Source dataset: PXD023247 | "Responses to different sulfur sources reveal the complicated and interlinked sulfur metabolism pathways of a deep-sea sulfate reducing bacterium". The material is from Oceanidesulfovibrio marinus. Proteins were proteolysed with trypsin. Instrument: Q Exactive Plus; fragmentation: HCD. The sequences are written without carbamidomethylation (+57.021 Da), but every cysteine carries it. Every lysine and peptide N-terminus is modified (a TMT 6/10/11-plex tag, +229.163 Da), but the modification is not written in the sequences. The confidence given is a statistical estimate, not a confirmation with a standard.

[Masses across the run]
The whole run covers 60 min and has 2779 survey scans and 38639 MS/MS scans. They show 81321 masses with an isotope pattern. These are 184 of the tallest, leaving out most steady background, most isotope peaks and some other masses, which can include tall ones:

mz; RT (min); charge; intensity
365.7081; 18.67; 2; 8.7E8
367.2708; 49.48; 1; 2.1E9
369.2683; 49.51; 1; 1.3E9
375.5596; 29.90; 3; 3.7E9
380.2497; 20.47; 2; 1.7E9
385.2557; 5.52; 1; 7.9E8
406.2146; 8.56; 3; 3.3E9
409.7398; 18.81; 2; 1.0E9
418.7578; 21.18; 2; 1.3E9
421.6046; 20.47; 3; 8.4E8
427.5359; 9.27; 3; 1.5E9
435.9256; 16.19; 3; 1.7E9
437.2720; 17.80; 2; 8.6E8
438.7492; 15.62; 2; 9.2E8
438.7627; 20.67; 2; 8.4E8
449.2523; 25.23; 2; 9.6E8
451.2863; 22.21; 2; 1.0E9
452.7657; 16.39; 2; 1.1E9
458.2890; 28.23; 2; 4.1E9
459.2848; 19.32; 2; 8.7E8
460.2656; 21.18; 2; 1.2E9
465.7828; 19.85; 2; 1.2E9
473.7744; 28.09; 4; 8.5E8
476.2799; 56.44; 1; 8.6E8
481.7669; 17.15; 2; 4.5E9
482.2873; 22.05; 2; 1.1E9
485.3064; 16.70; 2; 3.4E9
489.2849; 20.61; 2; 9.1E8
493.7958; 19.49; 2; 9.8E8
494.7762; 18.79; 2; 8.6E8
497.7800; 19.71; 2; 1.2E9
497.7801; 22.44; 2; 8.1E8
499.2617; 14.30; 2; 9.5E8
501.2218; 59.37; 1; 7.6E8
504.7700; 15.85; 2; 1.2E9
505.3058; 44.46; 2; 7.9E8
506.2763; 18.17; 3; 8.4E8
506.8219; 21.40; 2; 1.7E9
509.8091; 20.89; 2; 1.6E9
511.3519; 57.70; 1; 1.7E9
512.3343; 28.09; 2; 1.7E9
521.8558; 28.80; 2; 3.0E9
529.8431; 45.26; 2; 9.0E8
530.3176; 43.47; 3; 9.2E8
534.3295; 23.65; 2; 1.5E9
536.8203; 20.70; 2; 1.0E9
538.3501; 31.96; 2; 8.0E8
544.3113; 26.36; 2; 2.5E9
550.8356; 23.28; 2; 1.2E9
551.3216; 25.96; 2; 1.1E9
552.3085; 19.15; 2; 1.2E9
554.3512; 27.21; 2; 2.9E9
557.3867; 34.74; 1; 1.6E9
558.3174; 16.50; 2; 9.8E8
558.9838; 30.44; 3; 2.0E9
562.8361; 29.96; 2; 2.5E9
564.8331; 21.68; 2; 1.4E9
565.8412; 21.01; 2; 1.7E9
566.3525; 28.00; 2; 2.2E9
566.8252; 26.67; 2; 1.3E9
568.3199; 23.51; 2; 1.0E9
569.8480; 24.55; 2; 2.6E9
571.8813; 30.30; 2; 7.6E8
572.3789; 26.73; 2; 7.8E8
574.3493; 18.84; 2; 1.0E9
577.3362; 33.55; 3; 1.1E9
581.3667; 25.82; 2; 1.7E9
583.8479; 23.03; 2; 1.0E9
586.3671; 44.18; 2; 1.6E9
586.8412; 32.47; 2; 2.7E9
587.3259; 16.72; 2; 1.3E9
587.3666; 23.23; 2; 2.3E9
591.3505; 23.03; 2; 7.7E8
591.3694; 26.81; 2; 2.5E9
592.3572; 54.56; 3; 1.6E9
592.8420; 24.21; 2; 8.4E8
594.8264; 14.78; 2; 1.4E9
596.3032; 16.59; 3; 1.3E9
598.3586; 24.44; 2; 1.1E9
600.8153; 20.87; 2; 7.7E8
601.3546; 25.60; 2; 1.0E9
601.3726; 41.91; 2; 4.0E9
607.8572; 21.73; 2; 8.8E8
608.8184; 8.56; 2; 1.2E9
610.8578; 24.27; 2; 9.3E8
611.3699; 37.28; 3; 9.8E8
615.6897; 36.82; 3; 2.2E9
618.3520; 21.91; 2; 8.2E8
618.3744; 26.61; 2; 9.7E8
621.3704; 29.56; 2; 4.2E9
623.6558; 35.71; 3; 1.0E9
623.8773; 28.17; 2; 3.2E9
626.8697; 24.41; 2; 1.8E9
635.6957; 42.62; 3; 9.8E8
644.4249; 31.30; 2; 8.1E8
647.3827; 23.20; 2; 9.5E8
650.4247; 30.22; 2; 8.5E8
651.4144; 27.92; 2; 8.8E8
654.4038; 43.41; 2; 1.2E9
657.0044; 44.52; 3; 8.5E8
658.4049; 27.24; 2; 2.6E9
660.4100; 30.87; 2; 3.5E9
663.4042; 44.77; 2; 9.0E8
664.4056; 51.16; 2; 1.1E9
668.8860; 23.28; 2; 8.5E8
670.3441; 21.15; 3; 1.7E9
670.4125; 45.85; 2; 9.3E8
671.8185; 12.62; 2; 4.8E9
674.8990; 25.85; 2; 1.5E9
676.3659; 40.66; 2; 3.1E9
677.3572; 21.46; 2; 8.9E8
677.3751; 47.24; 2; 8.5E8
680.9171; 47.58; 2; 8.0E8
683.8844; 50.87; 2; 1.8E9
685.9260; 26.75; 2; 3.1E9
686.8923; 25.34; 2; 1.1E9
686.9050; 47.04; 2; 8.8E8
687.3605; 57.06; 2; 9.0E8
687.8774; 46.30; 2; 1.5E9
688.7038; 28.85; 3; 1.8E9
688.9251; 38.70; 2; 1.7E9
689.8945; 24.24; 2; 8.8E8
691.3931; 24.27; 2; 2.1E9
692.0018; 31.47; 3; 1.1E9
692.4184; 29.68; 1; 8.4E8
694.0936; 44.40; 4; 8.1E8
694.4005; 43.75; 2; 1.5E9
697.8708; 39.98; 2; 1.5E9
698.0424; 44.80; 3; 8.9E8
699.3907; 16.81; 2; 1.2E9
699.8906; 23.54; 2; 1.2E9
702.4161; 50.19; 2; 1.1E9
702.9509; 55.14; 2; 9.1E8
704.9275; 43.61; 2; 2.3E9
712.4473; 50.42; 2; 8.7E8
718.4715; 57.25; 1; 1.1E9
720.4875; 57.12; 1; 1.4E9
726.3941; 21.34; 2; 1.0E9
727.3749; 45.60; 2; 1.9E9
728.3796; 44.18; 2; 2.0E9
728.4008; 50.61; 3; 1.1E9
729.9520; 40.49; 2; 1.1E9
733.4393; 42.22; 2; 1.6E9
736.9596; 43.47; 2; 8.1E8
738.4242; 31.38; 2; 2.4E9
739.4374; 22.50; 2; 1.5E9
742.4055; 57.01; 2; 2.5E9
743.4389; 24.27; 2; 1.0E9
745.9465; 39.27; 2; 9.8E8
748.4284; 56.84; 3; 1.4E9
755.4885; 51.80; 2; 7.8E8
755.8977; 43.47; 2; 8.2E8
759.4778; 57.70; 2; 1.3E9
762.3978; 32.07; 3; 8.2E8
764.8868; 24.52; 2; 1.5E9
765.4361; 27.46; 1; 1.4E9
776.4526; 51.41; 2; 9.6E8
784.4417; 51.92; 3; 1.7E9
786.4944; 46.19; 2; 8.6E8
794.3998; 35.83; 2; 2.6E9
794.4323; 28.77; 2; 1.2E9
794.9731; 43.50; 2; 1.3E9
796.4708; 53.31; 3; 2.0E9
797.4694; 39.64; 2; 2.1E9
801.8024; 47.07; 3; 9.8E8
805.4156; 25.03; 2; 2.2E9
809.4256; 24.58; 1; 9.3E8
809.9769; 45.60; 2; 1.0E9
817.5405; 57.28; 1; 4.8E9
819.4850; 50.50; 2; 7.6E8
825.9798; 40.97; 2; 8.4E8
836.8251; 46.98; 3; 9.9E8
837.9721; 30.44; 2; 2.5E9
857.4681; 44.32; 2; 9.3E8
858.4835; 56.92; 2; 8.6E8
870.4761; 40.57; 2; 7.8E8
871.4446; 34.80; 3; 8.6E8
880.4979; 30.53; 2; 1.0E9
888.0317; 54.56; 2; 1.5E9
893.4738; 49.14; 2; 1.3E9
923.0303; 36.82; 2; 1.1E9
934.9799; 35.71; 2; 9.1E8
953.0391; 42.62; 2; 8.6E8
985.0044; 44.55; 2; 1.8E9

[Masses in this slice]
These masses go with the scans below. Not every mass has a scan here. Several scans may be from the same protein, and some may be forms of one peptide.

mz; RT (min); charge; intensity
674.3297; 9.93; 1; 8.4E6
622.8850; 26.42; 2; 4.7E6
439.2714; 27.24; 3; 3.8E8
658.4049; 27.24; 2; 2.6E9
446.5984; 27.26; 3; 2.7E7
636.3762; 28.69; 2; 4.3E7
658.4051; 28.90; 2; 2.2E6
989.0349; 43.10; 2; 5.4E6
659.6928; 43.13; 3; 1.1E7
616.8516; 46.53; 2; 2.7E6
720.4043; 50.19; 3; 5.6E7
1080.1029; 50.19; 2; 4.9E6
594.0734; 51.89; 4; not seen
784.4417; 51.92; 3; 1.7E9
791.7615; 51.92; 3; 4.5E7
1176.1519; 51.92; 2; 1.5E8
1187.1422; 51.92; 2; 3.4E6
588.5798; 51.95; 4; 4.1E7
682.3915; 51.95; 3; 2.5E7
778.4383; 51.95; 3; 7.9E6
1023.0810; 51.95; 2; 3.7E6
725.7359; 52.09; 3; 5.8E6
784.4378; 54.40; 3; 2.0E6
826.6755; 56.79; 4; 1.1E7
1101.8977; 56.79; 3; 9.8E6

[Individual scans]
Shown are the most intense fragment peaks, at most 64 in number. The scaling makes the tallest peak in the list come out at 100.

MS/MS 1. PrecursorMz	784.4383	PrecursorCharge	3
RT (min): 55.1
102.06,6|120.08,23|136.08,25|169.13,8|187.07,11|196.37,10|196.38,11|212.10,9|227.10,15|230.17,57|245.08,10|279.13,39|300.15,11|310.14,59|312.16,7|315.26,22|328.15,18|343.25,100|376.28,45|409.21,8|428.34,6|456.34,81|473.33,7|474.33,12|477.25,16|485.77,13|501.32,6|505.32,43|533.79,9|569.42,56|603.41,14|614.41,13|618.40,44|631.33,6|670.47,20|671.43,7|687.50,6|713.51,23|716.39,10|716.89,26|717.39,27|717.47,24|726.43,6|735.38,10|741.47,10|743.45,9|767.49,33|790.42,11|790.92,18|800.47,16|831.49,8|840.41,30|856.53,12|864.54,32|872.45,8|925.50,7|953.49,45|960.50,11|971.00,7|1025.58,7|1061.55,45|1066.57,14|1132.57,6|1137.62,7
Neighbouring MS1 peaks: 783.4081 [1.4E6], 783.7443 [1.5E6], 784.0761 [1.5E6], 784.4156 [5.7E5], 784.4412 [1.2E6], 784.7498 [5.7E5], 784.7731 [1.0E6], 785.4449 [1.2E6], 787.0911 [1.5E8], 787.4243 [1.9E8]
What each peak is: 376.28 (y1 +K) | 505.32 (y2 +E) | 618.40 (y3 +L) | 717.47 (y4 +V) | 864.54 (y5 +F) | 501.32 (b3 +AVT) | 614.41 (b4 +L) | 671.43 (b5 +G) | 800.47 (b6 +E) | 960.50 (b7 +C) | 1061.55 (b8 +T) | 473.33 (a3) | 300.15 (int LGE) | 310.14 (int TPE-H2O) | 328.15 (int TPE) | 102.06 (Imm-E) | 120.08 (Imm-F) | 230.17 (intact tag)
Peptide candidates:
- AVTLGECTPETVFVLEK: firm
Source protein: inorganic diphosphatase (DQK91_20870, A0A6M4XCM7)

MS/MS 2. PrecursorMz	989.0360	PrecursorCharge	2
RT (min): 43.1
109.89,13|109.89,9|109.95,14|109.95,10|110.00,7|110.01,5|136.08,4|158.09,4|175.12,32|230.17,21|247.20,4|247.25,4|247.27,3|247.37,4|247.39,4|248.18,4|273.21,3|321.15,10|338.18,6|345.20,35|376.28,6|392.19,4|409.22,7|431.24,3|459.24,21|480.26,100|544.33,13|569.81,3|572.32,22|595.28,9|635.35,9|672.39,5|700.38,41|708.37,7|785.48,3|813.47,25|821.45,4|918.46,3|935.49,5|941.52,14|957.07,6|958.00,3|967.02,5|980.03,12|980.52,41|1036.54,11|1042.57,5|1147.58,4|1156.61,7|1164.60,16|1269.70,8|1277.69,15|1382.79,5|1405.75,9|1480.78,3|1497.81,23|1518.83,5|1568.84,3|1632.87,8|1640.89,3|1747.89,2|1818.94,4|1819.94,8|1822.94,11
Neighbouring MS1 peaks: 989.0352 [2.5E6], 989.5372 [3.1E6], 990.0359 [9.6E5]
What each peak is: 175.12 (y1 +R) | 338.18 (y2 +Y) | 409.22 (y3 +A) | 480.26 (y4 +A) | 595.28 (y5 +D) | 708.37 (y6 +I) | 821.45 (y7 +I) | 935.49 (y8 +N) | 1036.54 (y9 +T) | 1164.60 (y10 +Q) | 1277.69 (y11 +I) | 1405.75 (y12 +Q) | 1518.83 (y13 +L) | 1632.87 (y14 +N) | 345.20 (b1 +D) | 459.24 (b2 +N) | 572.32 (b3 +L) | 700.38 (b4 +Q) | 813.47 (b5 +I) | 941.52 (b6 +Q) | 1042.57 (b7 +T) | 1156.61 (b8 +N) | 1269.70 (b9 +I) | 1382.79 (b10 +I) | 1497.81 (b11 +D) | 1568.84 (b12 +A) | 158.09 (y1-NH3) | 321.15 (y2-NH3) | 392.19 (y3-NH3) | 918.46 (y8-NH3) | 1147.58 (y10-NH3) | 1480.78 (b11-NH3) | 431.24 (a2) | 544.33 (a3) | 672.39 (a4) | 785.48 (a5) | 980.03 (precursor-H2O^2) | 980.52 (precursor-NH3^2) | 136.08 (Imm-Y) | 230.17 (intact tag)
Peptide candidates:
- DNLQIQTNIIDAAYR: firm
Source protein: GDP-L-fucose synthase (fcl, A0A6P1ZLX3)

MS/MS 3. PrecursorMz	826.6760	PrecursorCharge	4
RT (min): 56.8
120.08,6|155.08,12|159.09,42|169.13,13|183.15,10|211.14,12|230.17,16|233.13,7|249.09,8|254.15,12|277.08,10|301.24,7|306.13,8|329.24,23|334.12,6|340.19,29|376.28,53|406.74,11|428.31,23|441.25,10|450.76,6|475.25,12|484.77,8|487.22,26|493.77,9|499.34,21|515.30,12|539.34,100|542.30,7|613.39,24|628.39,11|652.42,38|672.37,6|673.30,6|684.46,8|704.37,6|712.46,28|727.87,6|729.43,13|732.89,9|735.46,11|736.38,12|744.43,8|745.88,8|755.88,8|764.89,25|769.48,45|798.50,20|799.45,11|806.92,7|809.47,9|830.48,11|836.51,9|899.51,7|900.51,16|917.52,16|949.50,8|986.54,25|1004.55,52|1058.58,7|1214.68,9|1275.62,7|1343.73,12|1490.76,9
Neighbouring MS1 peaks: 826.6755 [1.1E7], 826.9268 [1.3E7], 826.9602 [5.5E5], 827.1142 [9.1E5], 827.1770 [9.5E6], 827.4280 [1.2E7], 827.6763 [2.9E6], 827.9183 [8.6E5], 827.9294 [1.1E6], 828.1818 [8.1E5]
What each peak is: 376.28 (y1 +K) | 539.34 (y2 +Y) | 652.42 (y3 +I) | 900.51 (y5 +TM[Oxidation]) | 450.76 (y5^2) | 1058.58 (y7 +SA) | 1275.62 (y9 +GC) | 736.38 (y11^2 +PV) | 764.89 (y12^2 +G) | 515.30 (b3 +LGD) | 628.39 (b4 +L) | 729.43 (b5 +T) | 830.48 (b6 +T) | 917.52 (b7 +S) | 1004.55 (b8 +S) | 1214.68 (b10 +PL) | 1343.73 (b11 +E) | 1490.76 (b12 +M[Oxidation]) | 735.46 (y4-CH4SO) | 836.51 (y5-CH4SO) | 704.37 (y11-CH4SO^2) | 732.89 (y12-CH4SO^2) | 755.88 (y12-H2O^2) | 899.51 (b7-H2O) | 986.54 (b8-H2O) | 155.08 (int GP) | 183.15 (int PL-CO) | 211.14 (int PL) | 249.09 (int TM[Oxidation]) | 254.15 (int VGP) | 277.08 (int EM[Oxidation]) | 306.13 (int M[Oxidation]W-CO) | 334.12 (int M[Oxidation]W) | 340.19 (int PLE) | 487.22 (int PLEM[Oxidation]) | 673.30 (int PLEM[Oxidation]W) | 159.09 (Imm-W) | 230.17 (intact tag)
Peptide candidates:
- LGDLTTSSPLEM[Oxidation]WVGPVGCSATM[Oxidation]IYK: firm
Source protein: inorganic diphosphatase (DQK91_20870, A0A6M4XCM7)

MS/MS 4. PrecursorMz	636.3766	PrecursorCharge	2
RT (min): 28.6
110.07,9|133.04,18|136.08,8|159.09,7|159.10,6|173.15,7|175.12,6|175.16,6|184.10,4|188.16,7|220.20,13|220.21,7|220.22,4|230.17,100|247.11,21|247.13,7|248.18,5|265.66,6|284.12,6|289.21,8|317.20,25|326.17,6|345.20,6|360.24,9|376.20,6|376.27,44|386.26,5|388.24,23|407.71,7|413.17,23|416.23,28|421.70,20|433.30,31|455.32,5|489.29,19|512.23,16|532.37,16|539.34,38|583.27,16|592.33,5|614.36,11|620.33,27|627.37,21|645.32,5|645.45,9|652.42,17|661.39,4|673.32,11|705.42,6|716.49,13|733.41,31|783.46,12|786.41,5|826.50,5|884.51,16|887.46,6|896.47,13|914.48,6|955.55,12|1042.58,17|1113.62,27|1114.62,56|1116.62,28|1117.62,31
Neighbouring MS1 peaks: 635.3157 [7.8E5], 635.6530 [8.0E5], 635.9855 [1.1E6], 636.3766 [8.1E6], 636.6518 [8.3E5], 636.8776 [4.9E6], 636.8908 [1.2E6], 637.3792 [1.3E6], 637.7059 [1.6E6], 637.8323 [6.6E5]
Compared with scan 3, this peptide measures about 2031.94 Da lighter. The peaks in common include scan 3's y1, y2 and y3.
What each peak is: 376.27 (y1 +K) | 539.34 (y2 +Y) | 652.42 (y3 +I) | 783.46 (y4 +M) | 884.51 (y5 +T) | 955.55 (y6 +A) | 317.20 (b1 +S) | 388.24 (b2 +A) | 489.29 (b3 +T) | 620.33 (b4 +M) | 733.41 (b5 +I) | 896.47 (b6 +Y) | 289.21 (a1) | 360.24 (a2) | 592.33 (a4) | 705.42 (a5) | 627.37 (precursor-H2O^2) | 136.08 (Imm-Y) | 230.17 (intact tag)
Peptide candidates:
- SATMIYK: firm
Source protein: inorganic diphosphatase (DQK91_20870, A0A6M4XCM7)

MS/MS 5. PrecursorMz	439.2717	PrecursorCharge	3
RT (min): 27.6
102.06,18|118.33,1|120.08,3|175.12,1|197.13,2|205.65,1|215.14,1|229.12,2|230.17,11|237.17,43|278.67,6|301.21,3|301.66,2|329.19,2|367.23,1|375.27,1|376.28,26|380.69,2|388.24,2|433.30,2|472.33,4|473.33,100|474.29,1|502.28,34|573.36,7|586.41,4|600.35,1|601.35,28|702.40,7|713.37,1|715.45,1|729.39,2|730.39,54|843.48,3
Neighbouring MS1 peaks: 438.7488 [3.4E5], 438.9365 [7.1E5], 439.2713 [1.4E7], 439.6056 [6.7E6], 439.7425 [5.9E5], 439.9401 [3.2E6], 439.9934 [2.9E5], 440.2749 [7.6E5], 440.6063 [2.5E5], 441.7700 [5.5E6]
What each peak is: 376.28 (y1 +K) | 473.33 (y2 +P) | 237.17 (y2^2) | 586.41 (y3 +I) | 715.45 (y4 +E) | 301.21 (b1 +A) | 388.24 (b2 +S) | 502.28 (b3 +N) | 601.35 (b4 +V) | 730.39 (b5 +E) | 843.48 (b6 +I) | 713.37 (b5-NH3) | 474.29 (a3) | 573.36 (a4) | 702.40 (a5) | 229.12 (int VE) | 102.06 (Imm-E) | 230.17 (intact tag)
Peptide candidates:
- ASNVEIPK: firm
Source protein: inorganic diphosphatase (DQK91_20870, A0A6M4XCM7)

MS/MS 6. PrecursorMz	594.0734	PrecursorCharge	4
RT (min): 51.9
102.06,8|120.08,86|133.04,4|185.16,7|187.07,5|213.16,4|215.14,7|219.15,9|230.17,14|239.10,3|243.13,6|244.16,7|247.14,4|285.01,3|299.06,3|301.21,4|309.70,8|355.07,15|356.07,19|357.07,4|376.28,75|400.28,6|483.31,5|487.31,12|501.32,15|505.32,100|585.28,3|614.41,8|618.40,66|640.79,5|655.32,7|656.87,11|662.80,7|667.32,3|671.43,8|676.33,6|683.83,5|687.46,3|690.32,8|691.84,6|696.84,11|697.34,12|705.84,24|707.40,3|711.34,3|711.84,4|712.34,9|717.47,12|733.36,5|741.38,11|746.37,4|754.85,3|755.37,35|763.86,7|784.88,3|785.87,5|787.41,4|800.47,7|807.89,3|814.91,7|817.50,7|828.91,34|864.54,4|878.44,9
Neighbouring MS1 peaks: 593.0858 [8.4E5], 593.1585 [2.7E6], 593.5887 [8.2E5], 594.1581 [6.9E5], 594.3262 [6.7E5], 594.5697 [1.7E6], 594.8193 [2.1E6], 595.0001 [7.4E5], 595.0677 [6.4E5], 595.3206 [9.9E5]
Against scan 1, this peptide measures about 21.97 Da heavier. Recurring here: that scan's b4, b5, b6, y1, y2, y3, y4 and y5.
What each peak is: 376.28 (y1 +K) | 505.32 (y2 +E) | 618.40 (y3 +L) | 309.70 (y3^2) | 717.47 (y4 +V) | 864.54 (y5 +F) | 656.87 (y9^2) | 707.40 (y10^2 +T) | 787.41 (y11^2 +C) | 301.21 (b1 +A) | 400.28 (b2 +V) | 501.32 (b3 +T) | 614.41 (b4 +L) | 671.43 (b5 +G) | 800.47 (b6 +E) | 487.31 (y2-H2O) | 244.16 (y2-H2O^2) | 483.31 (b3-H2O) | 185.16 (int VL-CO) | 187.07 (int GE) | 213.16 (int VL) | 215.14 (int TL) | 219.15 (int VF-CO) | 243.13 (int LE) | 247.14 (int VF) | 102.06 (Imm-E) | 120.08 (Imm-F) | 133.04 (Imm-C(cam)) | 230.17 (intact tag)
Peptide candidates:
- AVTLGECTPETVFVLEK and a sodium ion in place of a proton (+21.982 Da), position not fixed by the fragments: good
Source protein: inorganic diphosphatase (DQK91_20870, A0A6M4XCM7)

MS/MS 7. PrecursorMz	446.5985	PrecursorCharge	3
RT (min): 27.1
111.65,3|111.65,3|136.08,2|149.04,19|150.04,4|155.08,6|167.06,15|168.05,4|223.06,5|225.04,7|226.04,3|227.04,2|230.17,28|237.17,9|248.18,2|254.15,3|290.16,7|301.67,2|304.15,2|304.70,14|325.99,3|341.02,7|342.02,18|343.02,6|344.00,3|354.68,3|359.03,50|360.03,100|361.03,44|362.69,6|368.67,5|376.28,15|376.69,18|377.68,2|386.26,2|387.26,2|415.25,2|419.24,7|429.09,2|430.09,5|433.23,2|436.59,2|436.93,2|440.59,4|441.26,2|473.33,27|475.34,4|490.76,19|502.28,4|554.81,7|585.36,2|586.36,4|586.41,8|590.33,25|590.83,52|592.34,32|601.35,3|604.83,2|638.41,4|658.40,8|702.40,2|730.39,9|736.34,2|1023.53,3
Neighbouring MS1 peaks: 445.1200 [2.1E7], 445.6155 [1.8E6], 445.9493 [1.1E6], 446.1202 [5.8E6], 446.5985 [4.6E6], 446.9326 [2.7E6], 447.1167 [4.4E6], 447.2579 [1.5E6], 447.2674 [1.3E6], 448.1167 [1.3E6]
What each peak is: 376.28 (y1 +K) | 473.33 (y2 +P) | 237.17 (y2^2) | 586.41 (y3 +I) | 502.28 (b3 +ASN) | 601.35 (b4 +V) | 440.59 (precursor-H2O^3) | 230.17 (intact tag)
Peptide candidates:
- ASNVEIPK plus a sodium ion in place of a proton (+21.982 Da), site not determined: tentative
Source protein: inorganic diphosphatase (DQK91_20870, A0A6M4XCM7), if the peptide is right

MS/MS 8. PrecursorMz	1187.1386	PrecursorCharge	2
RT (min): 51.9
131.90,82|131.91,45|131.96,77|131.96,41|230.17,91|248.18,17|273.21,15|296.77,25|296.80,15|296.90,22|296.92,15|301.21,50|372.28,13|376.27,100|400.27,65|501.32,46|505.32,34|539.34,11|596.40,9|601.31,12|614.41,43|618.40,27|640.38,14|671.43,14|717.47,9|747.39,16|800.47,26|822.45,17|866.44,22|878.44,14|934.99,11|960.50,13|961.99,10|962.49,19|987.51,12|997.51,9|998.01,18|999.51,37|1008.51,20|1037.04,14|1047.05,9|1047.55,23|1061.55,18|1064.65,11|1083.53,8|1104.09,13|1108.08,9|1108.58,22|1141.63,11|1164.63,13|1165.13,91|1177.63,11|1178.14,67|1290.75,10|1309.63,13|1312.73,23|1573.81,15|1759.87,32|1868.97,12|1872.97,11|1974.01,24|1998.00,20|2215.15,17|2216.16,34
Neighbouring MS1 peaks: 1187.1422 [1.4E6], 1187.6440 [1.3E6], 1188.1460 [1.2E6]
The same neutral mass as scan 6, in a different charge state and at about the same time. Shared peaks include that scan's b3, b4, b5, b6, y1, y2, y3 and y4.
What each peak is: 376.27 (y1 +K) | 505.32 (y2 +E) | 618.40 (y3 +L) | 717.47 (y4 +V) | 1064.65 (y7 +TVF) | 1312.73 (y9 +PE[Cation:Na]) | 1573.81 (y11 +CT) | 1759.87 (y13 +GE) | 1872.97 (y14 +L) | 1974.01 (y15 +T) | 987.51 (y15^2) | 1037.04 (y16^2 +V) | 301.21 (b1 +A) | 400.27 (b2 +V) | 501.32 (b3 +T) | 614.41 (b4 +L) | 671.43 (b5 +G) | 800.47 (b6 +E) | 960.50 (b7 +C) | 1061.55 (b8 +T) | 1309.63 (b10 +PE[Cation:Na]) | 1868.97 (b15) | 1998.00 (b16 +E) | 596.40 (b4-H2O) | 273.21 (a1) | 372.28 (a2) | 1178.14 (precursor-H2O^2) | 230.17 (intact tag)
Peptide candidates:
- AVTLGECTPETVFVLEK, carrying a sodium ion in place of a proton (+21.982 Da) at an undetermined site: good
Source protein: inorganic diphosphatase (DQK91_20870, A0A6M4XCM7)

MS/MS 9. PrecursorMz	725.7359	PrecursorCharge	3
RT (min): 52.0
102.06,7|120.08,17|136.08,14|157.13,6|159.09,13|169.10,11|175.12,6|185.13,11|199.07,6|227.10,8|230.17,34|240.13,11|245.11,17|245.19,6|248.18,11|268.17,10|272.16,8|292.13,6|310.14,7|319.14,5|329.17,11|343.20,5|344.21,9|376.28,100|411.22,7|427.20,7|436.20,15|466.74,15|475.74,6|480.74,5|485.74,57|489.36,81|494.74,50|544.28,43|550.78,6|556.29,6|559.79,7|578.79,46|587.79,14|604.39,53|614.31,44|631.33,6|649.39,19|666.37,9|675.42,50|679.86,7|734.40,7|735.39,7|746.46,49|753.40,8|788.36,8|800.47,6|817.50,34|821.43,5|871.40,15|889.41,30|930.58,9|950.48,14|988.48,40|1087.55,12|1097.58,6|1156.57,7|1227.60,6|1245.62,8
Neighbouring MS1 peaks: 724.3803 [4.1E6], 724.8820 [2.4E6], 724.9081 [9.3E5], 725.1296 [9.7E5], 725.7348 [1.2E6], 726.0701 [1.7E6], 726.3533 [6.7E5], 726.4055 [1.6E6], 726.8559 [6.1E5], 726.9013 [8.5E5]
What each peak is: none made
Peptide candidates: unknown

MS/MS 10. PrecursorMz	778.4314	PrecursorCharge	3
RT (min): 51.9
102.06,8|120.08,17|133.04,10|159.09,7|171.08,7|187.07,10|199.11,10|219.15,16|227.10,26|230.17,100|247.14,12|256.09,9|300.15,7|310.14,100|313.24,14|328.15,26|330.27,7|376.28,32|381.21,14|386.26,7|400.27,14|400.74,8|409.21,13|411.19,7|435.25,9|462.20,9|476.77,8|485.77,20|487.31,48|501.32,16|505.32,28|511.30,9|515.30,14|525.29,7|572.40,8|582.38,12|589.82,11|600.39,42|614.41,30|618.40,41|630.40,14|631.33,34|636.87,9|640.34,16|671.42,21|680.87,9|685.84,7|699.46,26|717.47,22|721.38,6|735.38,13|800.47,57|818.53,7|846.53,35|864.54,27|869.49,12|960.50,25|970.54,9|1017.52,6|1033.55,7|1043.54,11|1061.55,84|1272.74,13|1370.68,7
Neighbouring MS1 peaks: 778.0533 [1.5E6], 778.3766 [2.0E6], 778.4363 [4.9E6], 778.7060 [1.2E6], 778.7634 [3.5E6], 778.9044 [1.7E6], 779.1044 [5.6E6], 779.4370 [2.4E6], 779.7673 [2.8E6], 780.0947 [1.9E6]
Relative to scan 1, the neutral mass is about 18.02 Da lighter. The peaks in common include that scan's b6, b7, b8, y1, y2, y3, y4 and y5.
What each peak is: 376.28 (y1 +K) | 505.32 (y2 +E) | 618.40 (y3 +L) | 717.47 (y4 +V) | 864.54 (y5 +F) | 1272.74 (y9) | 636.87 (y9^2) | 400.27 (b2 +AV) | 501.32 (b3 +T) | 614.41 (b4 +L) | 671.42 (b5 +G) | 800.47 (b6 +E) | 960.50 (b7 +C) | 1061.55 (b8 +T) | 1370.68 (b11 +PET[Dehydrated]) | 487.31 (y2-H2O) | 600.39 (y3-H2O) | 699.46 (y4-H2O) | 846.53 (y5-H2O) | 1043.54 (b8-H2O) | 1033.55 (a8) | 187.07 (int GE) | 199.11 (int TP) | 219.15 (int VF-CO) | 227.10 (int PE) | 247.14 (int VF) | 300.15 (int LGE) | 310.14 (int PET[Dehydrated]) | 328.15 (int TPE) | 409.21 (int PET[Dehydrated]V) | 411.19 (int TPET[Dehydrated]) | 102.06 (Imm-E) | 120.08 (Imm-F) | 133.04 (Imm-C(cam)) | 230.17 (intact tag)
Peptide candidates:
- AVTLGECTPET[Dehydrated]VFVLEK: tentative
- AVTLGECTPE[Dehydrated]TVFVLEK: speculative
The doubt is over which residue is modified.
Source protein: inorganic diphosphatase (DQK91_20870, A0A6M4XCM7)

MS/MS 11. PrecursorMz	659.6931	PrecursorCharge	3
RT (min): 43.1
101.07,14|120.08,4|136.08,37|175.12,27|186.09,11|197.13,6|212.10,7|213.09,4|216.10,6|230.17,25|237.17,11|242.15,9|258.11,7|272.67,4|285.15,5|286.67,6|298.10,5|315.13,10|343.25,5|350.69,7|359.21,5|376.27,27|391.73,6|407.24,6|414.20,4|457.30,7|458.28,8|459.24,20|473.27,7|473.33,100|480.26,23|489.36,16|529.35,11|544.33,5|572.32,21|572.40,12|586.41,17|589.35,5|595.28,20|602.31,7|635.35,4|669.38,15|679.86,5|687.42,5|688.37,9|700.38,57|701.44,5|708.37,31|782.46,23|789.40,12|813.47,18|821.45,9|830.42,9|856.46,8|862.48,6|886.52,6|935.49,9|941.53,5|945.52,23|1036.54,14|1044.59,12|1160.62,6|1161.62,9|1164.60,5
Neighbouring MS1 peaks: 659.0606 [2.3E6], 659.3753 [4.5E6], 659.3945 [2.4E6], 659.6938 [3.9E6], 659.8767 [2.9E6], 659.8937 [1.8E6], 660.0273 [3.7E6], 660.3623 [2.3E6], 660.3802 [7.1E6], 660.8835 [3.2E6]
The same neutral mass as scan 2, in a different charge state and at about the same time. The peaks in common include scan 2's y1, y4, y5, y6, y7, y8, y9 and y10.
What each peak is: 175.12 (y1 +R) | 480.26 (y4 +AAY) | 595.28 (y5 +D) | 708.37 (y6 +I) | 821.45 (y7 +I) | 935.49 (y8 +N) | 1036.54 (y9 +T) | 1164.60 (y10 +Q) | 459.24 (b2 +DN) | 572.32 (b3 +L) | 700.38 (b4 +Q) | 813.47 (b5 +I) | 941.53 (b6 +Q) | 544.33 (a3) | 258.11 (int DAA) | 101.07 (Imm-Q) | 136.08 (Imm-Y) | 230.17 (intact tag)
Peptide candidates:
- DNLQIQTNIIDAAYR: firm
Source protein: GDP-L-fucose synthase (fcl, A0A6P1ZLX3)

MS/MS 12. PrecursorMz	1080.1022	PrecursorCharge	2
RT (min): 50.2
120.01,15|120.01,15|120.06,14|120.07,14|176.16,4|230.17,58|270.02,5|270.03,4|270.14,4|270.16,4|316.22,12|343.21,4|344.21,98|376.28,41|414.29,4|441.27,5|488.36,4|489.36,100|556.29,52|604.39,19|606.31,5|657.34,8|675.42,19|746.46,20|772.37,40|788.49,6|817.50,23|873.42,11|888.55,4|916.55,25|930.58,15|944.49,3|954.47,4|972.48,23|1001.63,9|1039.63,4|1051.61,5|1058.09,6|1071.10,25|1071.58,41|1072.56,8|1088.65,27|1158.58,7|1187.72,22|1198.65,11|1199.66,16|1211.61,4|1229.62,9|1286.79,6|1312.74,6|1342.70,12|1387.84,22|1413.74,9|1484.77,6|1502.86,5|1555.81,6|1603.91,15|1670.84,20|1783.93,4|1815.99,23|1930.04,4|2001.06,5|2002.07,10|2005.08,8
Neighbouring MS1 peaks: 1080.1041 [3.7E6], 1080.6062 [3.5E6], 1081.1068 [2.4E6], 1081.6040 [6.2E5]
What each peak is: 376.28 (y1 +K) | 489.36 (y2 +L) | 604.39 (y3 +D) | 675.42 (y4 +A) | 746.46 (y5 +A) | 817.50 (y6 +A) | 930.58 (y7 +L) | 1001.63 (y8 +A) | 1088.65 (y9 +S) | 1187.72 (y10 +V) | 1286.79 (y11 +V) | 1387.84 (y12 +T) | 1502.86 (y13 +D) | 1603.91 (y14 +T) | 1815.99 (y16 +PD) | 344.21 (b1 +N) | 441.27 (b2 +P) | 556.29 (b3 +D) | 657.34 (b4 +T) | 772.37 (b5 +D) | 873.42 (b6 +T) | 972.48 (b7 +V) | 1158.58 (b9 +VS) | 1229.62 (b10 +A) | 1342.70 (b11 +L) | 1413.74 (b12 +A) | 1484.77 (b13 +A) | 1555.81 (b14 +A) | 1670.84 (b15 +D) | 1783.93 (b16 +L) | 954.47 (b7-H2O) | 1211.61 (b10-H2O) | 316.22 (a1) | 944.49 (a7) | 1071.10 (precursor-H2O^2) | 1071.58 (precursor-NH3^2) | 230.17 (intact tag)
Peptide candidates:
- NPDTDTVVSALAAADLK: firm
Source protein: inorganic diphosphatase (DQK91_20870, A0A6M4XCM7)

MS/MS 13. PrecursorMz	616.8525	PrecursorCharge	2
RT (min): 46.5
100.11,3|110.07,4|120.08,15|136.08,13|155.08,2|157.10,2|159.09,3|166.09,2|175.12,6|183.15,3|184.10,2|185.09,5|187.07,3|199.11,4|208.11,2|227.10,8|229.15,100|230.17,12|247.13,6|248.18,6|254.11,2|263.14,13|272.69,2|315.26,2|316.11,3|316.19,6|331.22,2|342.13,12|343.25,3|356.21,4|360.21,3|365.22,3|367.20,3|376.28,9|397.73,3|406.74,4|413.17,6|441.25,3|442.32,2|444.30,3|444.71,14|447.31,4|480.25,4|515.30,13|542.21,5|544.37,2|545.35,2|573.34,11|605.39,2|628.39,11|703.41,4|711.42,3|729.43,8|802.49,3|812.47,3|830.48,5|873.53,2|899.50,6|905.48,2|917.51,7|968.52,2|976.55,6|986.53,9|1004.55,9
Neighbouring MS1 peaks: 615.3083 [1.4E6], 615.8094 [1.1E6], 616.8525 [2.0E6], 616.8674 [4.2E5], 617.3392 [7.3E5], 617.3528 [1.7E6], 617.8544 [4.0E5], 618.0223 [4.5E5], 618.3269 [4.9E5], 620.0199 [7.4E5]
Compared with scan 3, this peptide measures about 2070.98 Da lighter. The peaks in common include scan 3's b3, b4, b5, b6, b7 and b8.
What each peak is: 229.15 (y2 +PL) | 316.19 (y3 +S) | 343.25 (b1 +L) | 515.30 (b3 +GD) | 628.39 (b4 +L) | 729.43 (b5 +T) | 830.48 (b6 +T) | 917.51 (b7 +S) | 1004.55 (b8 +S) | 711.42 (b5-H2O) | 812.47 (b6-H2O) | 899.50 (b7-H2O) | 986.53 (b8-H2O) | 315.26 (a1) | 802.49 (a6) | 976.55 (a8) | 157.10 (int SP-CO) | 185.09 (int SP) | 230.17 (intact tag)
Peptide candidates:
- LGDLTTSSPL: firm
Source protein: inorganic diphosphatase (DQK91_20870, A0A6M4XCM7)

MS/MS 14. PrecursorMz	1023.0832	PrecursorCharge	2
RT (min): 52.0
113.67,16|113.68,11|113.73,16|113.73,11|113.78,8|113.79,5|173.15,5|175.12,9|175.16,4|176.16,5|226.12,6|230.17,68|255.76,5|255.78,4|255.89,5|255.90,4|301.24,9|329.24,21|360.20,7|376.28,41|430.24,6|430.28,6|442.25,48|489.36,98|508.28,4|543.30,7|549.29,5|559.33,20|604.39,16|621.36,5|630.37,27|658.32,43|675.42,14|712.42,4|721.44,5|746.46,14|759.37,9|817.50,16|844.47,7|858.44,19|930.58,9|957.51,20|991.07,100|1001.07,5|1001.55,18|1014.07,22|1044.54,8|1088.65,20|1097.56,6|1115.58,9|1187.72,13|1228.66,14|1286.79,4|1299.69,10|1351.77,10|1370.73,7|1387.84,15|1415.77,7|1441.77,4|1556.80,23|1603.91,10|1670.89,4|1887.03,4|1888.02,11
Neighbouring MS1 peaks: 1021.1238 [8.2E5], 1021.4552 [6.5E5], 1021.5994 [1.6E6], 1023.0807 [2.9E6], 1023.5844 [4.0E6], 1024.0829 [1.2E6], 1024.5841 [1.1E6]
Against scan 12, this peptide measures about 114.04 Da lighter. Recurring here: scan 12's y5, y6, y7, y9, y10, y11, y12 and y14. Shifted by that mass: that scan's b3 to 442.25 (b2 here), b4 to 543.30 (b3 here), b5 to 658.32 (b4 here), b6 to 759.37 (b5 here), b7 to 858.44 (b6 here).
What each peak is: 376.28 (y1 +K) | 489.36 (y2 +L) | 604.39 (y3 +D) | 675.42 (y4 +A) | 746.46 (y5 +A) | 817.50 (y6 +A) | 930.58 (y7 +L) | 1088.65 (y9 +SA) | 1187.72 (y10 +V) | 1286.79 (y11 +V) | 1387.84 (y12 +T) | 1603.91 (y14 +TD) | 442.25 (b2 +PD) | 543.30 (b3 +T) | 658.32 (b4 +D) | 759.37 (b5 +T) | 858.44 (b6 +V) | 957.51 (b7 +V) | 1044.54 (b8 +S) | 1115.58 (b9 +A) | 1228.66 (b10 +L) | 1299.69 (b11 +A) | 1370.73 (b12 +A) | 1441.77 (b13 +A) | 1556.80 (b14 +D) | 1097.56 (b9-H2O) | 1014.07 (precursor-H2O^2) | 230.17 (intact tag)
Peptide candidates:
- PDTDTVVSALAAADLK: firm
Source protein: inorganic diphosphatase (DQK91_20870, A0A6M4XCM7)

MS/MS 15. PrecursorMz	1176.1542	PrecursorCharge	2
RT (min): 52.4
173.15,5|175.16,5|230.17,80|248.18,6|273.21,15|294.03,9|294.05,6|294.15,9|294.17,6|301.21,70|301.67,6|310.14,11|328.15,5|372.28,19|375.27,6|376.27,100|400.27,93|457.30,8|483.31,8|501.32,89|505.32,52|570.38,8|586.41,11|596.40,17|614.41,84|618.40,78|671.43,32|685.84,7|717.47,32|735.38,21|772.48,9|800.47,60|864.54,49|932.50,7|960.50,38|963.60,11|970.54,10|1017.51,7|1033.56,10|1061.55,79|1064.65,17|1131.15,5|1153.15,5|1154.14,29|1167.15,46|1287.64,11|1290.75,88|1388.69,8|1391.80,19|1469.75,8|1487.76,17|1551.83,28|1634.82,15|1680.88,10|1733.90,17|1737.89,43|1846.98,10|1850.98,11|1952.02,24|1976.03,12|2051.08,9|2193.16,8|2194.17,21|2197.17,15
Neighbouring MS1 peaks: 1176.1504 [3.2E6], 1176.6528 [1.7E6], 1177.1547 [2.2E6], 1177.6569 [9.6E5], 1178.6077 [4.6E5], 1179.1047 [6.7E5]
Same neutral mass as scan 1, in a different charge state, but 3 min earlier. Recurring here: that scan's b6, b7, b8, y1, y2, y3, y4 and y5.
What each peak is: 376.27 (y1 +K) | 505.32 (y2 +E) | 618.40 (y3 +L) | 717.47 (y4 +V) | 864.54 (y5 +F) | 963.60 (y6 +V) | 1064.65 (y7 +T) | 1290.75 (y9 +PE) | 1391.80 (y10 +T) | 1551.83 (y11 +C) | 1680.88 (y12 +E) | 1737.89 (y13 +G) | 1850.98 (y14 +L) | 1952.02 (y15 +T) | 2051.08 (y16 +V) | 301.21 (b1 +A) | 400.27 (b2 +V) | 501.32 (b3 +T) | 614.41 (b4 +L) | 671.43 (b5 +G) | 800.47 (b6 +E) | 960.50 (b7 +C) | 1061.55 (b8 +T) | 1287.64 (b10 +PE) | 1388.69 (b11 +T) | 1487.76 (b12 +V) | 1634.82 (b13 +F) | 1733.90 (b14 +V) | 1846.98 (b15 +L) | 1976.03 (b16 +E) | 483.31 (b3-H2O) | 596.40 (b4-H2O) | 1469.75 (b12-H2O) | 273.21 (a1) | 372.28 (a2) | 586.41 (a4) | 772.48 (a6) | 932.50 (a7) | 1167.15 (precursor-H2O^2) | 310.14 (int TPE-H2O) | 328.15 (int TPE) | 230.17 (intact tag)
Peptide candidates:
- AVTLGECTPETVFVLEK: firm
Source protein: inorganic diphosphatase (DQK91_20870, A0A6M4XCM7)

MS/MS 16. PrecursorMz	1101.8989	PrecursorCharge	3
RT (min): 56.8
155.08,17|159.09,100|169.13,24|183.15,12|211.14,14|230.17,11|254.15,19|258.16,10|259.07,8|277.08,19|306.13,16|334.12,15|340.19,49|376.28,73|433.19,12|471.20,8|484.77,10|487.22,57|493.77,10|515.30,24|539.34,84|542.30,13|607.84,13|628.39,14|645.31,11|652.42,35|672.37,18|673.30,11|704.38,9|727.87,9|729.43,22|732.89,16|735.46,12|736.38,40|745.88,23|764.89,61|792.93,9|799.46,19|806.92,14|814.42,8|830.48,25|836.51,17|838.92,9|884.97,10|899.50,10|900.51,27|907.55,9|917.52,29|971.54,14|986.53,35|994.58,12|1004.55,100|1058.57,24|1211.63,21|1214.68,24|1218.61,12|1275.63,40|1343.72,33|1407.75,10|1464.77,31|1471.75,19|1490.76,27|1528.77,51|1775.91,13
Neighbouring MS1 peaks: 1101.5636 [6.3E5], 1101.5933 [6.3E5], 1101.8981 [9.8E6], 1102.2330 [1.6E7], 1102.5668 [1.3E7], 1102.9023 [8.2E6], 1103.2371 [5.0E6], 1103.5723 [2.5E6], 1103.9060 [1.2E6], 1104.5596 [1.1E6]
The same neutral mass as scan 3, at another charge and at about the same time. Shared peaks include scan 3's y1, y2, y3, y5, y7, y9, y11^2 and y12^2.
What each peak is: 376.28 (y1 +K) | 539.34 (y2 +Y) | 652.42 (y3 +I) | 799.46 (y4 +M[Oxidation]) | 900.51 (y5 +T) | 971.54 (y6 +A) | 1058.57 (y7 +S) | 1218.61 (y8 +C) | 1275.63 (y9 +G) | 1471.75 (y11 +PV) | 736.38 (y11^2) | 1528.77 (y12 +G) | 764.89 (y12^2) | 814.42 (y13^2 +V) | 515.30 (b3 +LGD) | 628.39 (b4 +L) | 729.43 (b5 +T) | 830.48 (b6 +T) | 917.52 (b7 +S) | 1004.55 (b8 +S) | 1214.68 (b10 +PL) | 1343.72 (b11 +E) | 1490.76 (b12 +M[Oxidation]) | 1775.91 (b14 +WV) | 735.46 (y4-CH4SO) | 836.51 (y5-CH4SO) | 907.55 (y6-CH4SO) | 994.58 (y7-CH4SO) | 1211.63 (y9-CH4SO) | 1407.75 (y11-CH4SO) | 704.38 (y11-CH4SO^2) | 1464.77 (y12-CH4SO) | 732.89 (y12-CH4SO^2) | 899.50 (b7-H2O) | 986.53 (b8-H2O) | 155.08 (int GP) | 183.15 (int PL-CO) | 211.14 (int PL) | 254.15 (int VGP) | 259.07 (int EM[Oxidation]-H2O) | 277.08 (int EM[Oxidation]) | 306.13 (int M[Oxidation]W-CO) | 334.12 (int M[Oxidation]W) | 340.19 (int PLE) | 433.19 (int M[Oxidation]WV) | 487.22 (int PLEM[Oxidation]) | 673.30 (int PLEM[Oxidation]W) | 159.09 (Imm-W) | 230.17 (intact tag)
Peptide candidates:
- LGDLTTSSPLEM[Oxidation]WVGPVGCSATM[Oxidation]IYK: firm
Source protein: inorganic diphosphatase (DQK91_20870, A0A6M4XCM7)

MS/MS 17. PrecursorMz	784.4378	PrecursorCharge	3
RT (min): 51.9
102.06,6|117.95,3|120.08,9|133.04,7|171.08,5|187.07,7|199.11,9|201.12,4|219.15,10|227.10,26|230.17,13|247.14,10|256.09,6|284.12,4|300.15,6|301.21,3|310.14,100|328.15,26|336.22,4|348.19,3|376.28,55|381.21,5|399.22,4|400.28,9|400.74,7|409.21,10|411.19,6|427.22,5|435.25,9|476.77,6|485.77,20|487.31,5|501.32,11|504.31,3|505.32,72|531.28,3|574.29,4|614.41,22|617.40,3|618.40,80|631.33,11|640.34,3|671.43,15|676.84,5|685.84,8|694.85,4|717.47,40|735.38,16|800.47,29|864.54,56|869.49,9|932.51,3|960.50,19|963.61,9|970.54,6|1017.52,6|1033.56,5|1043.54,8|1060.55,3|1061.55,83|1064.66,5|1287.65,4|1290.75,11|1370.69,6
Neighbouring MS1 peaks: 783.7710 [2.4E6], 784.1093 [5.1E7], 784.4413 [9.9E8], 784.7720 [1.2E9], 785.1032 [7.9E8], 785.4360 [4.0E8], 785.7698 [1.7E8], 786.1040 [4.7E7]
The same precursor as scan 1, but 3 min earlier. Recurring here: scan 1's b6, b7, b8, y1, y2, y3, y4 and y5.
What each peak is: 376.28 (y1 +K) | 505.32 (y2 +E) | 618.40 (y3 +L) | 717.47 (y4 +V) | 864.54 (y5 +F) | 963.61 (y6 +V) | 1064.66 (y7 +T) | 1290.75 (y9 +PE) | 301.21 (b1 +A) | 400.28 (b2 +V) | 501.32 (b3 +T) | 614.41 (b4 +L) | 671.43 (b5 +G) | 800.47 (b6 +E) | 960.50 (b7 +C) | 1061.55 (b8 +T) | 1287.65 (b10 +PE) | 487.31 (y2-H2O) | 1043.54 (b8-H2O) | 1370.69 (b11-H2O) | 932.51 (a7) | 1033.56 (a8) | 187.07 (int GE) | 199.11 (int TP) | 201.12 (int VT) | 219.15 (int VF-CO) | 227.10 (int PE) | 247.14 (int VF) | 300.15 (int LGE) | 310.14 (int TPE-H2O) | 328.15 (int TPE) | 348.19 (int TVF) | 427.22 (int PETV) | 574.29 (int PETVF) | 102.06 (Imm-E) | 120.08 (Imm-F) | 133.04 (Imm-C(cam)) | 230.17 (intact tag)
Peptide candidates:
- AVTLGECTPETVFVLEK: firm
Source protein: inorganic diphosphatase (DQK91_20870, A0A6M4XCM7)

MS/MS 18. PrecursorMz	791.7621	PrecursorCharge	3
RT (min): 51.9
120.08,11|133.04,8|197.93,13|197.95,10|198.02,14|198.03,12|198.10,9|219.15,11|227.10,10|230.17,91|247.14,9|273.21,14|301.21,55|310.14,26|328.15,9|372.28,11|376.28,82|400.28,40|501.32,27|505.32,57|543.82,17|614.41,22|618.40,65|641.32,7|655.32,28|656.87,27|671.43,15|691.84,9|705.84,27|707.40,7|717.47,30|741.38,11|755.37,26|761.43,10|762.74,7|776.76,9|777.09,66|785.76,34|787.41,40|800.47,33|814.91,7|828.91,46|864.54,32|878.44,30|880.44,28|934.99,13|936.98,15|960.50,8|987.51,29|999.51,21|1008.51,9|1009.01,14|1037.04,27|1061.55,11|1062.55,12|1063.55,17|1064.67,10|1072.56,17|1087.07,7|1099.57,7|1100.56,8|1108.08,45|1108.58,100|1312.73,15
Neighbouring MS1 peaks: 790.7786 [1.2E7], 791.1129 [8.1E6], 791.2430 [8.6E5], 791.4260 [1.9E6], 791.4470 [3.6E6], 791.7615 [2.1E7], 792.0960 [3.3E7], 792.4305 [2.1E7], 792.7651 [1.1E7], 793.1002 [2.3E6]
Same neutral mass as scan 6, in a different charge state and at about the same time. The peaks in common include that scan's y1, y2, y3, y4, y5, y9^2, y10^2 and y11^2.
What each peak is: 376.28 (y1 +K) | 505.32 (y2 +E) | 618.40 (y3 +L) | 717.47 (y4 +V) | 864.54 (y5 +F) | 1312.73 (y9) | 656.87 (y9^2) | 707.40 (y10^2 +T) | 787.41 (y11^2 +C) | 880.44 (y13^2 +GE) | 936.98 (y14^2 +L) | 987.51 (y15^2 +T) | 1037.04 (y16^2 +V) | 301.21 (b1 +A) | 400.28 (b2 +V) | 501.32 (b3 +T) | 614.41 (b4 +L) | 671.43 (b5 +G) | 800.47 (b6 +E) | 960.50 (b7 +C) | 1061.55 (b8 +T) | 273.21 (a1) | 372.28 (a2) | 785.76 (precursor-H2O^3) | 219.15 (int VF-CO) | 247.14 (int VF) | 120.08 (Imm-F) | 133.04 (Imm-C(cam)) | 230.17 (intact tag) | 1062.55 (b8 M+1)
Peptide candidates:
- AVTLGECTPETVFVLEK with a sodium ion in place of a proton (+21.982 Da) (unlocalised): good
Source protein: inorganic diphosphatase (DQK91_20870, A0A6M4XCM7)

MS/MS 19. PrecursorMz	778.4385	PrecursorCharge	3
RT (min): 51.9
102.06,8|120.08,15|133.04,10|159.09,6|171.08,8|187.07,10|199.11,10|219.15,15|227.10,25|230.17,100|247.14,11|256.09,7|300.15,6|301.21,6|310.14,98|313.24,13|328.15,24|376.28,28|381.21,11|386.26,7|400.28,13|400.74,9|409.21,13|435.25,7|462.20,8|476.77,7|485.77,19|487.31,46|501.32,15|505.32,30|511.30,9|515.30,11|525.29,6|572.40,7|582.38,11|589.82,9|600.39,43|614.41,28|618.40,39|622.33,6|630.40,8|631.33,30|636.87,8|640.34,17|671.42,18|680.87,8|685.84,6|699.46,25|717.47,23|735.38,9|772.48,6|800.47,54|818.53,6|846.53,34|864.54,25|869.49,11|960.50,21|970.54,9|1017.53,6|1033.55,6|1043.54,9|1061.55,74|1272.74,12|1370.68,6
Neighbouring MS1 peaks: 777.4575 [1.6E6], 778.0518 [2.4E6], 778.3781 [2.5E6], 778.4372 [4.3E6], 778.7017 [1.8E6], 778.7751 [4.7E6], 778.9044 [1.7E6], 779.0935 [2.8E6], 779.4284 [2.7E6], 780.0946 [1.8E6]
Compared with scan 17, the neutral mass is about 18.00 Da lighter. Shared peaks include scan 17's b6, b7, b8, y1, y2, y3, y4 and y5. Moved by the same mass: scan 17's y9 to 1272.74.
What each peak is: 376.28 (y1 +K) | 505.32 (y2 +E) | 618.40 (y3 +L) | 717.47 (y4 +V) | 864.54 (y5 +F) | 1272.74 (y9) | 636.87 (y9^2) | 301.21 (b1 +A) | 400.28 (b2 +V) | 501.32 (b3 +T) | 614.41 (b4 +L) | 671.42 (b5 +G) | 800.47 (b6 +E) | 960.50 (b7 +C) | 1061.55 (b8 +T) | 1370.68 (b11 +PET[Dehydrated]) | 487.31 (y2-H2O) | 600.39 (y3-H2O) | 699.46 (y4-H2O) | 846.53 (y5-H2O) | 1043.54 (b8-H2O) | 772.48 (a6) | 1033.55 (a8) | 187.07 (int GE) | 199.11 (int TP) | 219.15 (int VF-CO) | 227.10 (int PE) | 247.14 (int VF) | 300.15 (int LGE) | 310.14 (int PET[Dehydrated]) | 328.15 (int TPE) | 409.21 (int PET[Dehydrated]V) | 102.06 (Imm-E) | 120.08 (Imm-F) | 133.04 (Imm-C(cam)) | 230.17 (intact tag)
Peptide candidates:
- AVTLGECTPET[Dehydrated]VFVLEK: tentative
- AVTLGECTPE[Dehydrated]TVFVLEK: speculative
The doubt is over which residue is modified.
Source protein: inorganic diphosphatase (DQK91_20870, A0A6M4XCM7)

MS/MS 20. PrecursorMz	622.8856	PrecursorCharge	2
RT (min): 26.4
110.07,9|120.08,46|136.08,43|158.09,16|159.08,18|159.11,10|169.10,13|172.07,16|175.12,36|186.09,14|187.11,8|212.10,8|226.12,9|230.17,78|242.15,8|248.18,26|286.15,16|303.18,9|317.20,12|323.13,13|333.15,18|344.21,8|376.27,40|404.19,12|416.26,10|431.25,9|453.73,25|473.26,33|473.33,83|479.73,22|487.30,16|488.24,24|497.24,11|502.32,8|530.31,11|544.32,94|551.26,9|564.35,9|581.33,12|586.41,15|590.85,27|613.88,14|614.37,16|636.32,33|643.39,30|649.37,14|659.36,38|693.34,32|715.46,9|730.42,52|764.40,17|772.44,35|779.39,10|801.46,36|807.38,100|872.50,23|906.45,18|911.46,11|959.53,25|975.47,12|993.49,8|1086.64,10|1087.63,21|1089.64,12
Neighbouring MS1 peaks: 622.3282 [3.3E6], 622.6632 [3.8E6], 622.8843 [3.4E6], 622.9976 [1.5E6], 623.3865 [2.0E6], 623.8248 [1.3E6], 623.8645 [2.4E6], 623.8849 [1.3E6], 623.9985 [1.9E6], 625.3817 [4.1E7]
Compared with scan 5, the neutral mass is about 71.04 Da lighter. Recurring here: scan 5's y1, y2 and y3. Shifted by that mass: that scan's b2 to 317.20 (b1 here), b3 to 431.25 (b2 here), b4 to 530.31 (b3 here), b5 to 659.36 (b4 here), b6 to 772.44 (b5 here).
What each peak is: 376.27 (y1 +K) | 473.33 (y2 +P) | 586.41 (y3 +I) | 317.20 (b1 +S) | 431.25 (b2 +N) | 530.31 (b3 +V) | 659.36 (b4 +E) | 772.44 (b5 +I) | 502.32 (a3) | 613.88 (precursor-H2O^2) | 614.37 (precursor-NH3^2) | 230.17 (intact tag)
Peptide candidates:
- SNVEIPK: firm
Source protein: inorganic diphosphatase (DQK91_20870, A0A6M4XCM7)

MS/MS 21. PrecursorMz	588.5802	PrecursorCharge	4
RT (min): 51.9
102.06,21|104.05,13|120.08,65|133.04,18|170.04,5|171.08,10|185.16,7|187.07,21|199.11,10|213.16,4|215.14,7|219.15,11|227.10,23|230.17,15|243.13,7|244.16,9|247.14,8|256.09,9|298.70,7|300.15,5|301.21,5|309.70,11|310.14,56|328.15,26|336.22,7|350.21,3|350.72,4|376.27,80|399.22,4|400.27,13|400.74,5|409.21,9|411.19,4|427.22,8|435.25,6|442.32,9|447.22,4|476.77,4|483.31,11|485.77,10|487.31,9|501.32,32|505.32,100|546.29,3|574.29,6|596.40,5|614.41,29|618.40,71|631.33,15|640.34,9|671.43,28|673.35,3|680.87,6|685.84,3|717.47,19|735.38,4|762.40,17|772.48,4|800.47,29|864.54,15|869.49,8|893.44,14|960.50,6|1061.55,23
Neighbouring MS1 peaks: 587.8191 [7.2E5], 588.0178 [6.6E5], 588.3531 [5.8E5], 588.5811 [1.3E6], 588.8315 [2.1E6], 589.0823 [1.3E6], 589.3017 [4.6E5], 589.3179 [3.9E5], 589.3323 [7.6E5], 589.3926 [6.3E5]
Same neutral mass as scan 17, at another charge and at about the same time. The peaks in common include that scan's b6, b7, b8, y1, y2, y3, y4 and y5.
What each peak is: 376.27 (y1 +K) | 505.32 (y2 +E) | 618.40 (y3 +L) | 309.70 (y3^2) | 717.47 (y4 +V) | 864.54 (y5 +F) | 301.21 (b1 +A) | 400.27 (b2 +V) | 501.32 (b3 +T) | 614.41 (b4 +L) | 671.43 (b5 +G) | 800.47 (b6 +E) | 960.50 (b7 +C) | 1061.55 (b8 +T) | 487.31 (y2-H2O) | 244.16 (y2-H2O^2) | 483.31 (b3-H2O) | 596.40 (b4-H2O) | 772.48 (a6) | 185.16 (int VL-CO) | 187.07 (int GE) | 199.11 (int TP) | 213.16 (int VL) | 215.14 (int TL) | 219.15 (int VF-CO) | 227.10 (int PE) | 243.13 (int LE) | 247.14 (int VF) | 300.15 (int LGE) | 310.14 (int TPE-H2O) | 328.15 (int TPE) | 427.22 (int PETV) | 574.29 (int PETVF) | 673.35 (int PETVFV) | 102.06 (Imm-E) | 120.08 (Imm-F) | 133.04 (Imm-C(cam)) | 230.17 (intact tag)
Peptide candidates:
- AVTLGECTPETVFVLEK: firm
Source protein: inorganic diphosphatase (DQK91_20870, A0A6M4XCM7)

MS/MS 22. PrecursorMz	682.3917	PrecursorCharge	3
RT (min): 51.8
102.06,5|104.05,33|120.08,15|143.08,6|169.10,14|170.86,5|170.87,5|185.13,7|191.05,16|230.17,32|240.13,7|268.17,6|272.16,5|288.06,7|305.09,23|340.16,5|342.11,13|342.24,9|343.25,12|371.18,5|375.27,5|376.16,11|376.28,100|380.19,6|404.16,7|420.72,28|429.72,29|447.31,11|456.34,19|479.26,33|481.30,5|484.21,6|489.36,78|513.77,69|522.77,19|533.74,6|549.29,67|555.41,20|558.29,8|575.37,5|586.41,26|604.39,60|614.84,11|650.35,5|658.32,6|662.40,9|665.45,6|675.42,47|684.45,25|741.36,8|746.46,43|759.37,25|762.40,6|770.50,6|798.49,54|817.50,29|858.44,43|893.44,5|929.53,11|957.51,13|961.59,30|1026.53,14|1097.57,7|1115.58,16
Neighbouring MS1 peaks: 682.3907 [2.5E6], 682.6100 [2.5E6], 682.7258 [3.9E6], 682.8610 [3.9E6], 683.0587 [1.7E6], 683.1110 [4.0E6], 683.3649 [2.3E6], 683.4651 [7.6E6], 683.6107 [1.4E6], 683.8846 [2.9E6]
The same neutral mass as scan 14, at another charge and at about the same time. Recurring here: that scan's b7, b9, y1, y2, y3, y4, y5 and y6.
What each peak is: 376.28 (y1 +K) | 489.36 (y2 +L) | 604.39 (y3 +D) | 675.42 (y4 +A) | 746.46 (y5 +A) | 817.50 (y6 +A) | 658.32 (b4) | 759.37 (b5 +T) | 858.44 (b6 +V) | 957.51 (b7 +V) | 1115.58 (b9 +SA) | 741.36 (b5-H2O) | 1026.53 (b8-H2O) | 1097.57 (b9-H2O) | 272.16 (int SAL) | 230.17 (intact tag)
Peptide candidates:
- PDTDTVVSALAAADLK: firm
Source protein: inorganic diphosphatase (DQK91_20870, A0A6M4XCM7)

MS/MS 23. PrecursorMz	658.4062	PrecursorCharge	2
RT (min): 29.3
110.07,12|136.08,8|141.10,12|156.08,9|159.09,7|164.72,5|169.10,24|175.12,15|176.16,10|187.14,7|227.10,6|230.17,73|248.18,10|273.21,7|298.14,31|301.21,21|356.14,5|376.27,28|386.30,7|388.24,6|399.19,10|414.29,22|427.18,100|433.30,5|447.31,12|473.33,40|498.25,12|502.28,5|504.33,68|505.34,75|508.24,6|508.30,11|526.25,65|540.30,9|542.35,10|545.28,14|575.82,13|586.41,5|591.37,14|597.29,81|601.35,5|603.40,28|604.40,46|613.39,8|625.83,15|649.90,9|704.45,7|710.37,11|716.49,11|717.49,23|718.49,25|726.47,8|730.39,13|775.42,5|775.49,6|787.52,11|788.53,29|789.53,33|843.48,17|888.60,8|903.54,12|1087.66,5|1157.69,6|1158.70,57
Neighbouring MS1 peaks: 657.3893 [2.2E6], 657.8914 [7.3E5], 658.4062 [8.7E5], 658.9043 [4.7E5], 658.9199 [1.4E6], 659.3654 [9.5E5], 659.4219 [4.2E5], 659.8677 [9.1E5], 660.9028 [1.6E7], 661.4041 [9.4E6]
The same neutral mass as scan 5, in a different charge state, but 2 min later. Shared peaks include scan 5's b2, b3, b4, b5, b6, y1, y2 and y3.
What each peak is: 376.27 (y1 +K) | 473.33 (y2 +P) | 586.41 (y3 +I) | 301.21 (b1 +A) | 388.24 (b2 +S) | 502.28 (b3 +N) | 601.35 (b4 +V) | 730.39 (b5 +E) | 843.48 (b6 +I) | 273.21 (a1) | 230.17 (intact tag)
Peptide candidates:
- ASNVEIPK: good
Source protein: inorganic diphosphatase (DQK91_20870, A0A6M4XCM7)

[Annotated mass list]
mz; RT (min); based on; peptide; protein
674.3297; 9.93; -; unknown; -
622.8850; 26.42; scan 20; SNVEIPK; inorganic diphosphatase (A0A6M4XCM7)
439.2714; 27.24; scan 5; ASNVEIPK; inorganic diphosphatase (A0A6M4XCM7)
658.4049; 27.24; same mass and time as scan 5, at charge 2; ASNVEIPK; inorganic diphosphatase (A0A6M4XCM7)
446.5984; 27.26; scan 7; ASNVEIPK, carrying a sodium ion in place of a proton (+21.982 Da) at an undetermined site (only a guess); inorganic diphosphatase (A0A6M4XCM7), if the peptide is right
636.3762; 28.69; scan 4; SATMIYK; inorganic diphosphatase (A0A6M4XCM7)
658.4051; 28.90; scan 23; ASNVEIPK; inorganic diphosphatase (A0A6M4XCM7)
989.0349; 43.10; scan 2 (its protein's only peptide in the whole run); DNLQIQTNIIDAAYR; fcl (rests on one peptide)
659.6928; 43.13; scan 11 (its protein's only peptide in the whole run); DNLQIQTNIIDAAYR; fcl (rests on one peptide)
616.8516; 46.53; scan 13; LGDLTTSSPL; inorganic diphosphatase (A0A6M4XCM7)
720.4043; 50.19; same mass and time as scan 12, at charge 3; NPDTDTVVSALAAADLK; inorganic diphosphatase (A0A6M4XCM7)
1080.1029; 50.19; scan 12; NPDTDTVVSALAAADLK; inorganic diphosphatase (A0A6M4XCM7)
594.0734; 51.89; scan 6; AVTLGECTPETVFVLEK + a sodium ion in place of a proton (+21.982 Da) (site open); inorganic diphosphatase (A0A6M4XCM7)
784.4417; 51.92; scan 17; AVTLGECTPETVFVLEK; inorganic diphosphatase (A0A6M4XCM7)
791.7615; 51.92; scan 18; AVTLGECTPETVFVLEK with a sodium ion in place of a proton (+21.982 Da); the site is not settled; inorganic diphosphatase (A0A6M4XCM7)
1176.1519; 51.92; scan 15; AVTLGECTPETVFVLEK; inorganic diphosphatase (A0A6M4XCM7)
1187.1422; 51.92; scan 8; AVTLGECTPETVFVLEK with a sodium ion in place of a proton (+21.982 Da) (unlocalised); inorganic diphosphatase (A0A6M4XCM7)
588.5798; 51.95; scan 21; AVTLGECTPETVFVLEK; inorganic diphosphatase (A0A6M4XCM7)
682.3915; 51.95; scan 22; PDTDTVVSALAAADLK; inorganic diphosphatase (A0A6M4XCM7)
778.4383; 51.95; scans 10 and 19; AVTLGECTPET[Dehydrated]VFVLEK (site uncertain); inorganic diphosphatase (A0A6M4XCM7)
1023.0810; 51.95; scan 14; PDTDTVVSALAAADLK; inorganic diphosphatase (A0A6M4XCM7)
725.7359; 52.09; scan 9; unknown; -
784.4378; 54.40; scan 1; AVTLGECTPETVFVLEK; inorganic diphosphatase (A0A6M4XCM7)
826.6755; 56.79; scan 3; LGDLTTSSPLEM[Oxidation]WVGPVGCSATM[Oxidation]IYK; inorganic diphosphatase (A0A6M4XCM7)
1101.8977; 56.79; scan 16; LGDLTTSSPLEM[Oxidation]WVGPVGCSATM[Oxidation]IYK; inorganic diphosphatase (A0A6M4XCM7)

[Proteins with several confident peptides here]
- Scans 1, 3, 4, 5, 6, 8, 10, 12, 13, 14, 15, 16, 17, 18, 19, 20, 21, 22 and 23: 8 peptides of inorganic diphosphatase (DQK91_20870, A0A6M4XCM7). These scans cover residues 10-26, 35-51, 97-122 and 126-133 of its 306 residues. Scan 7 may belong here too.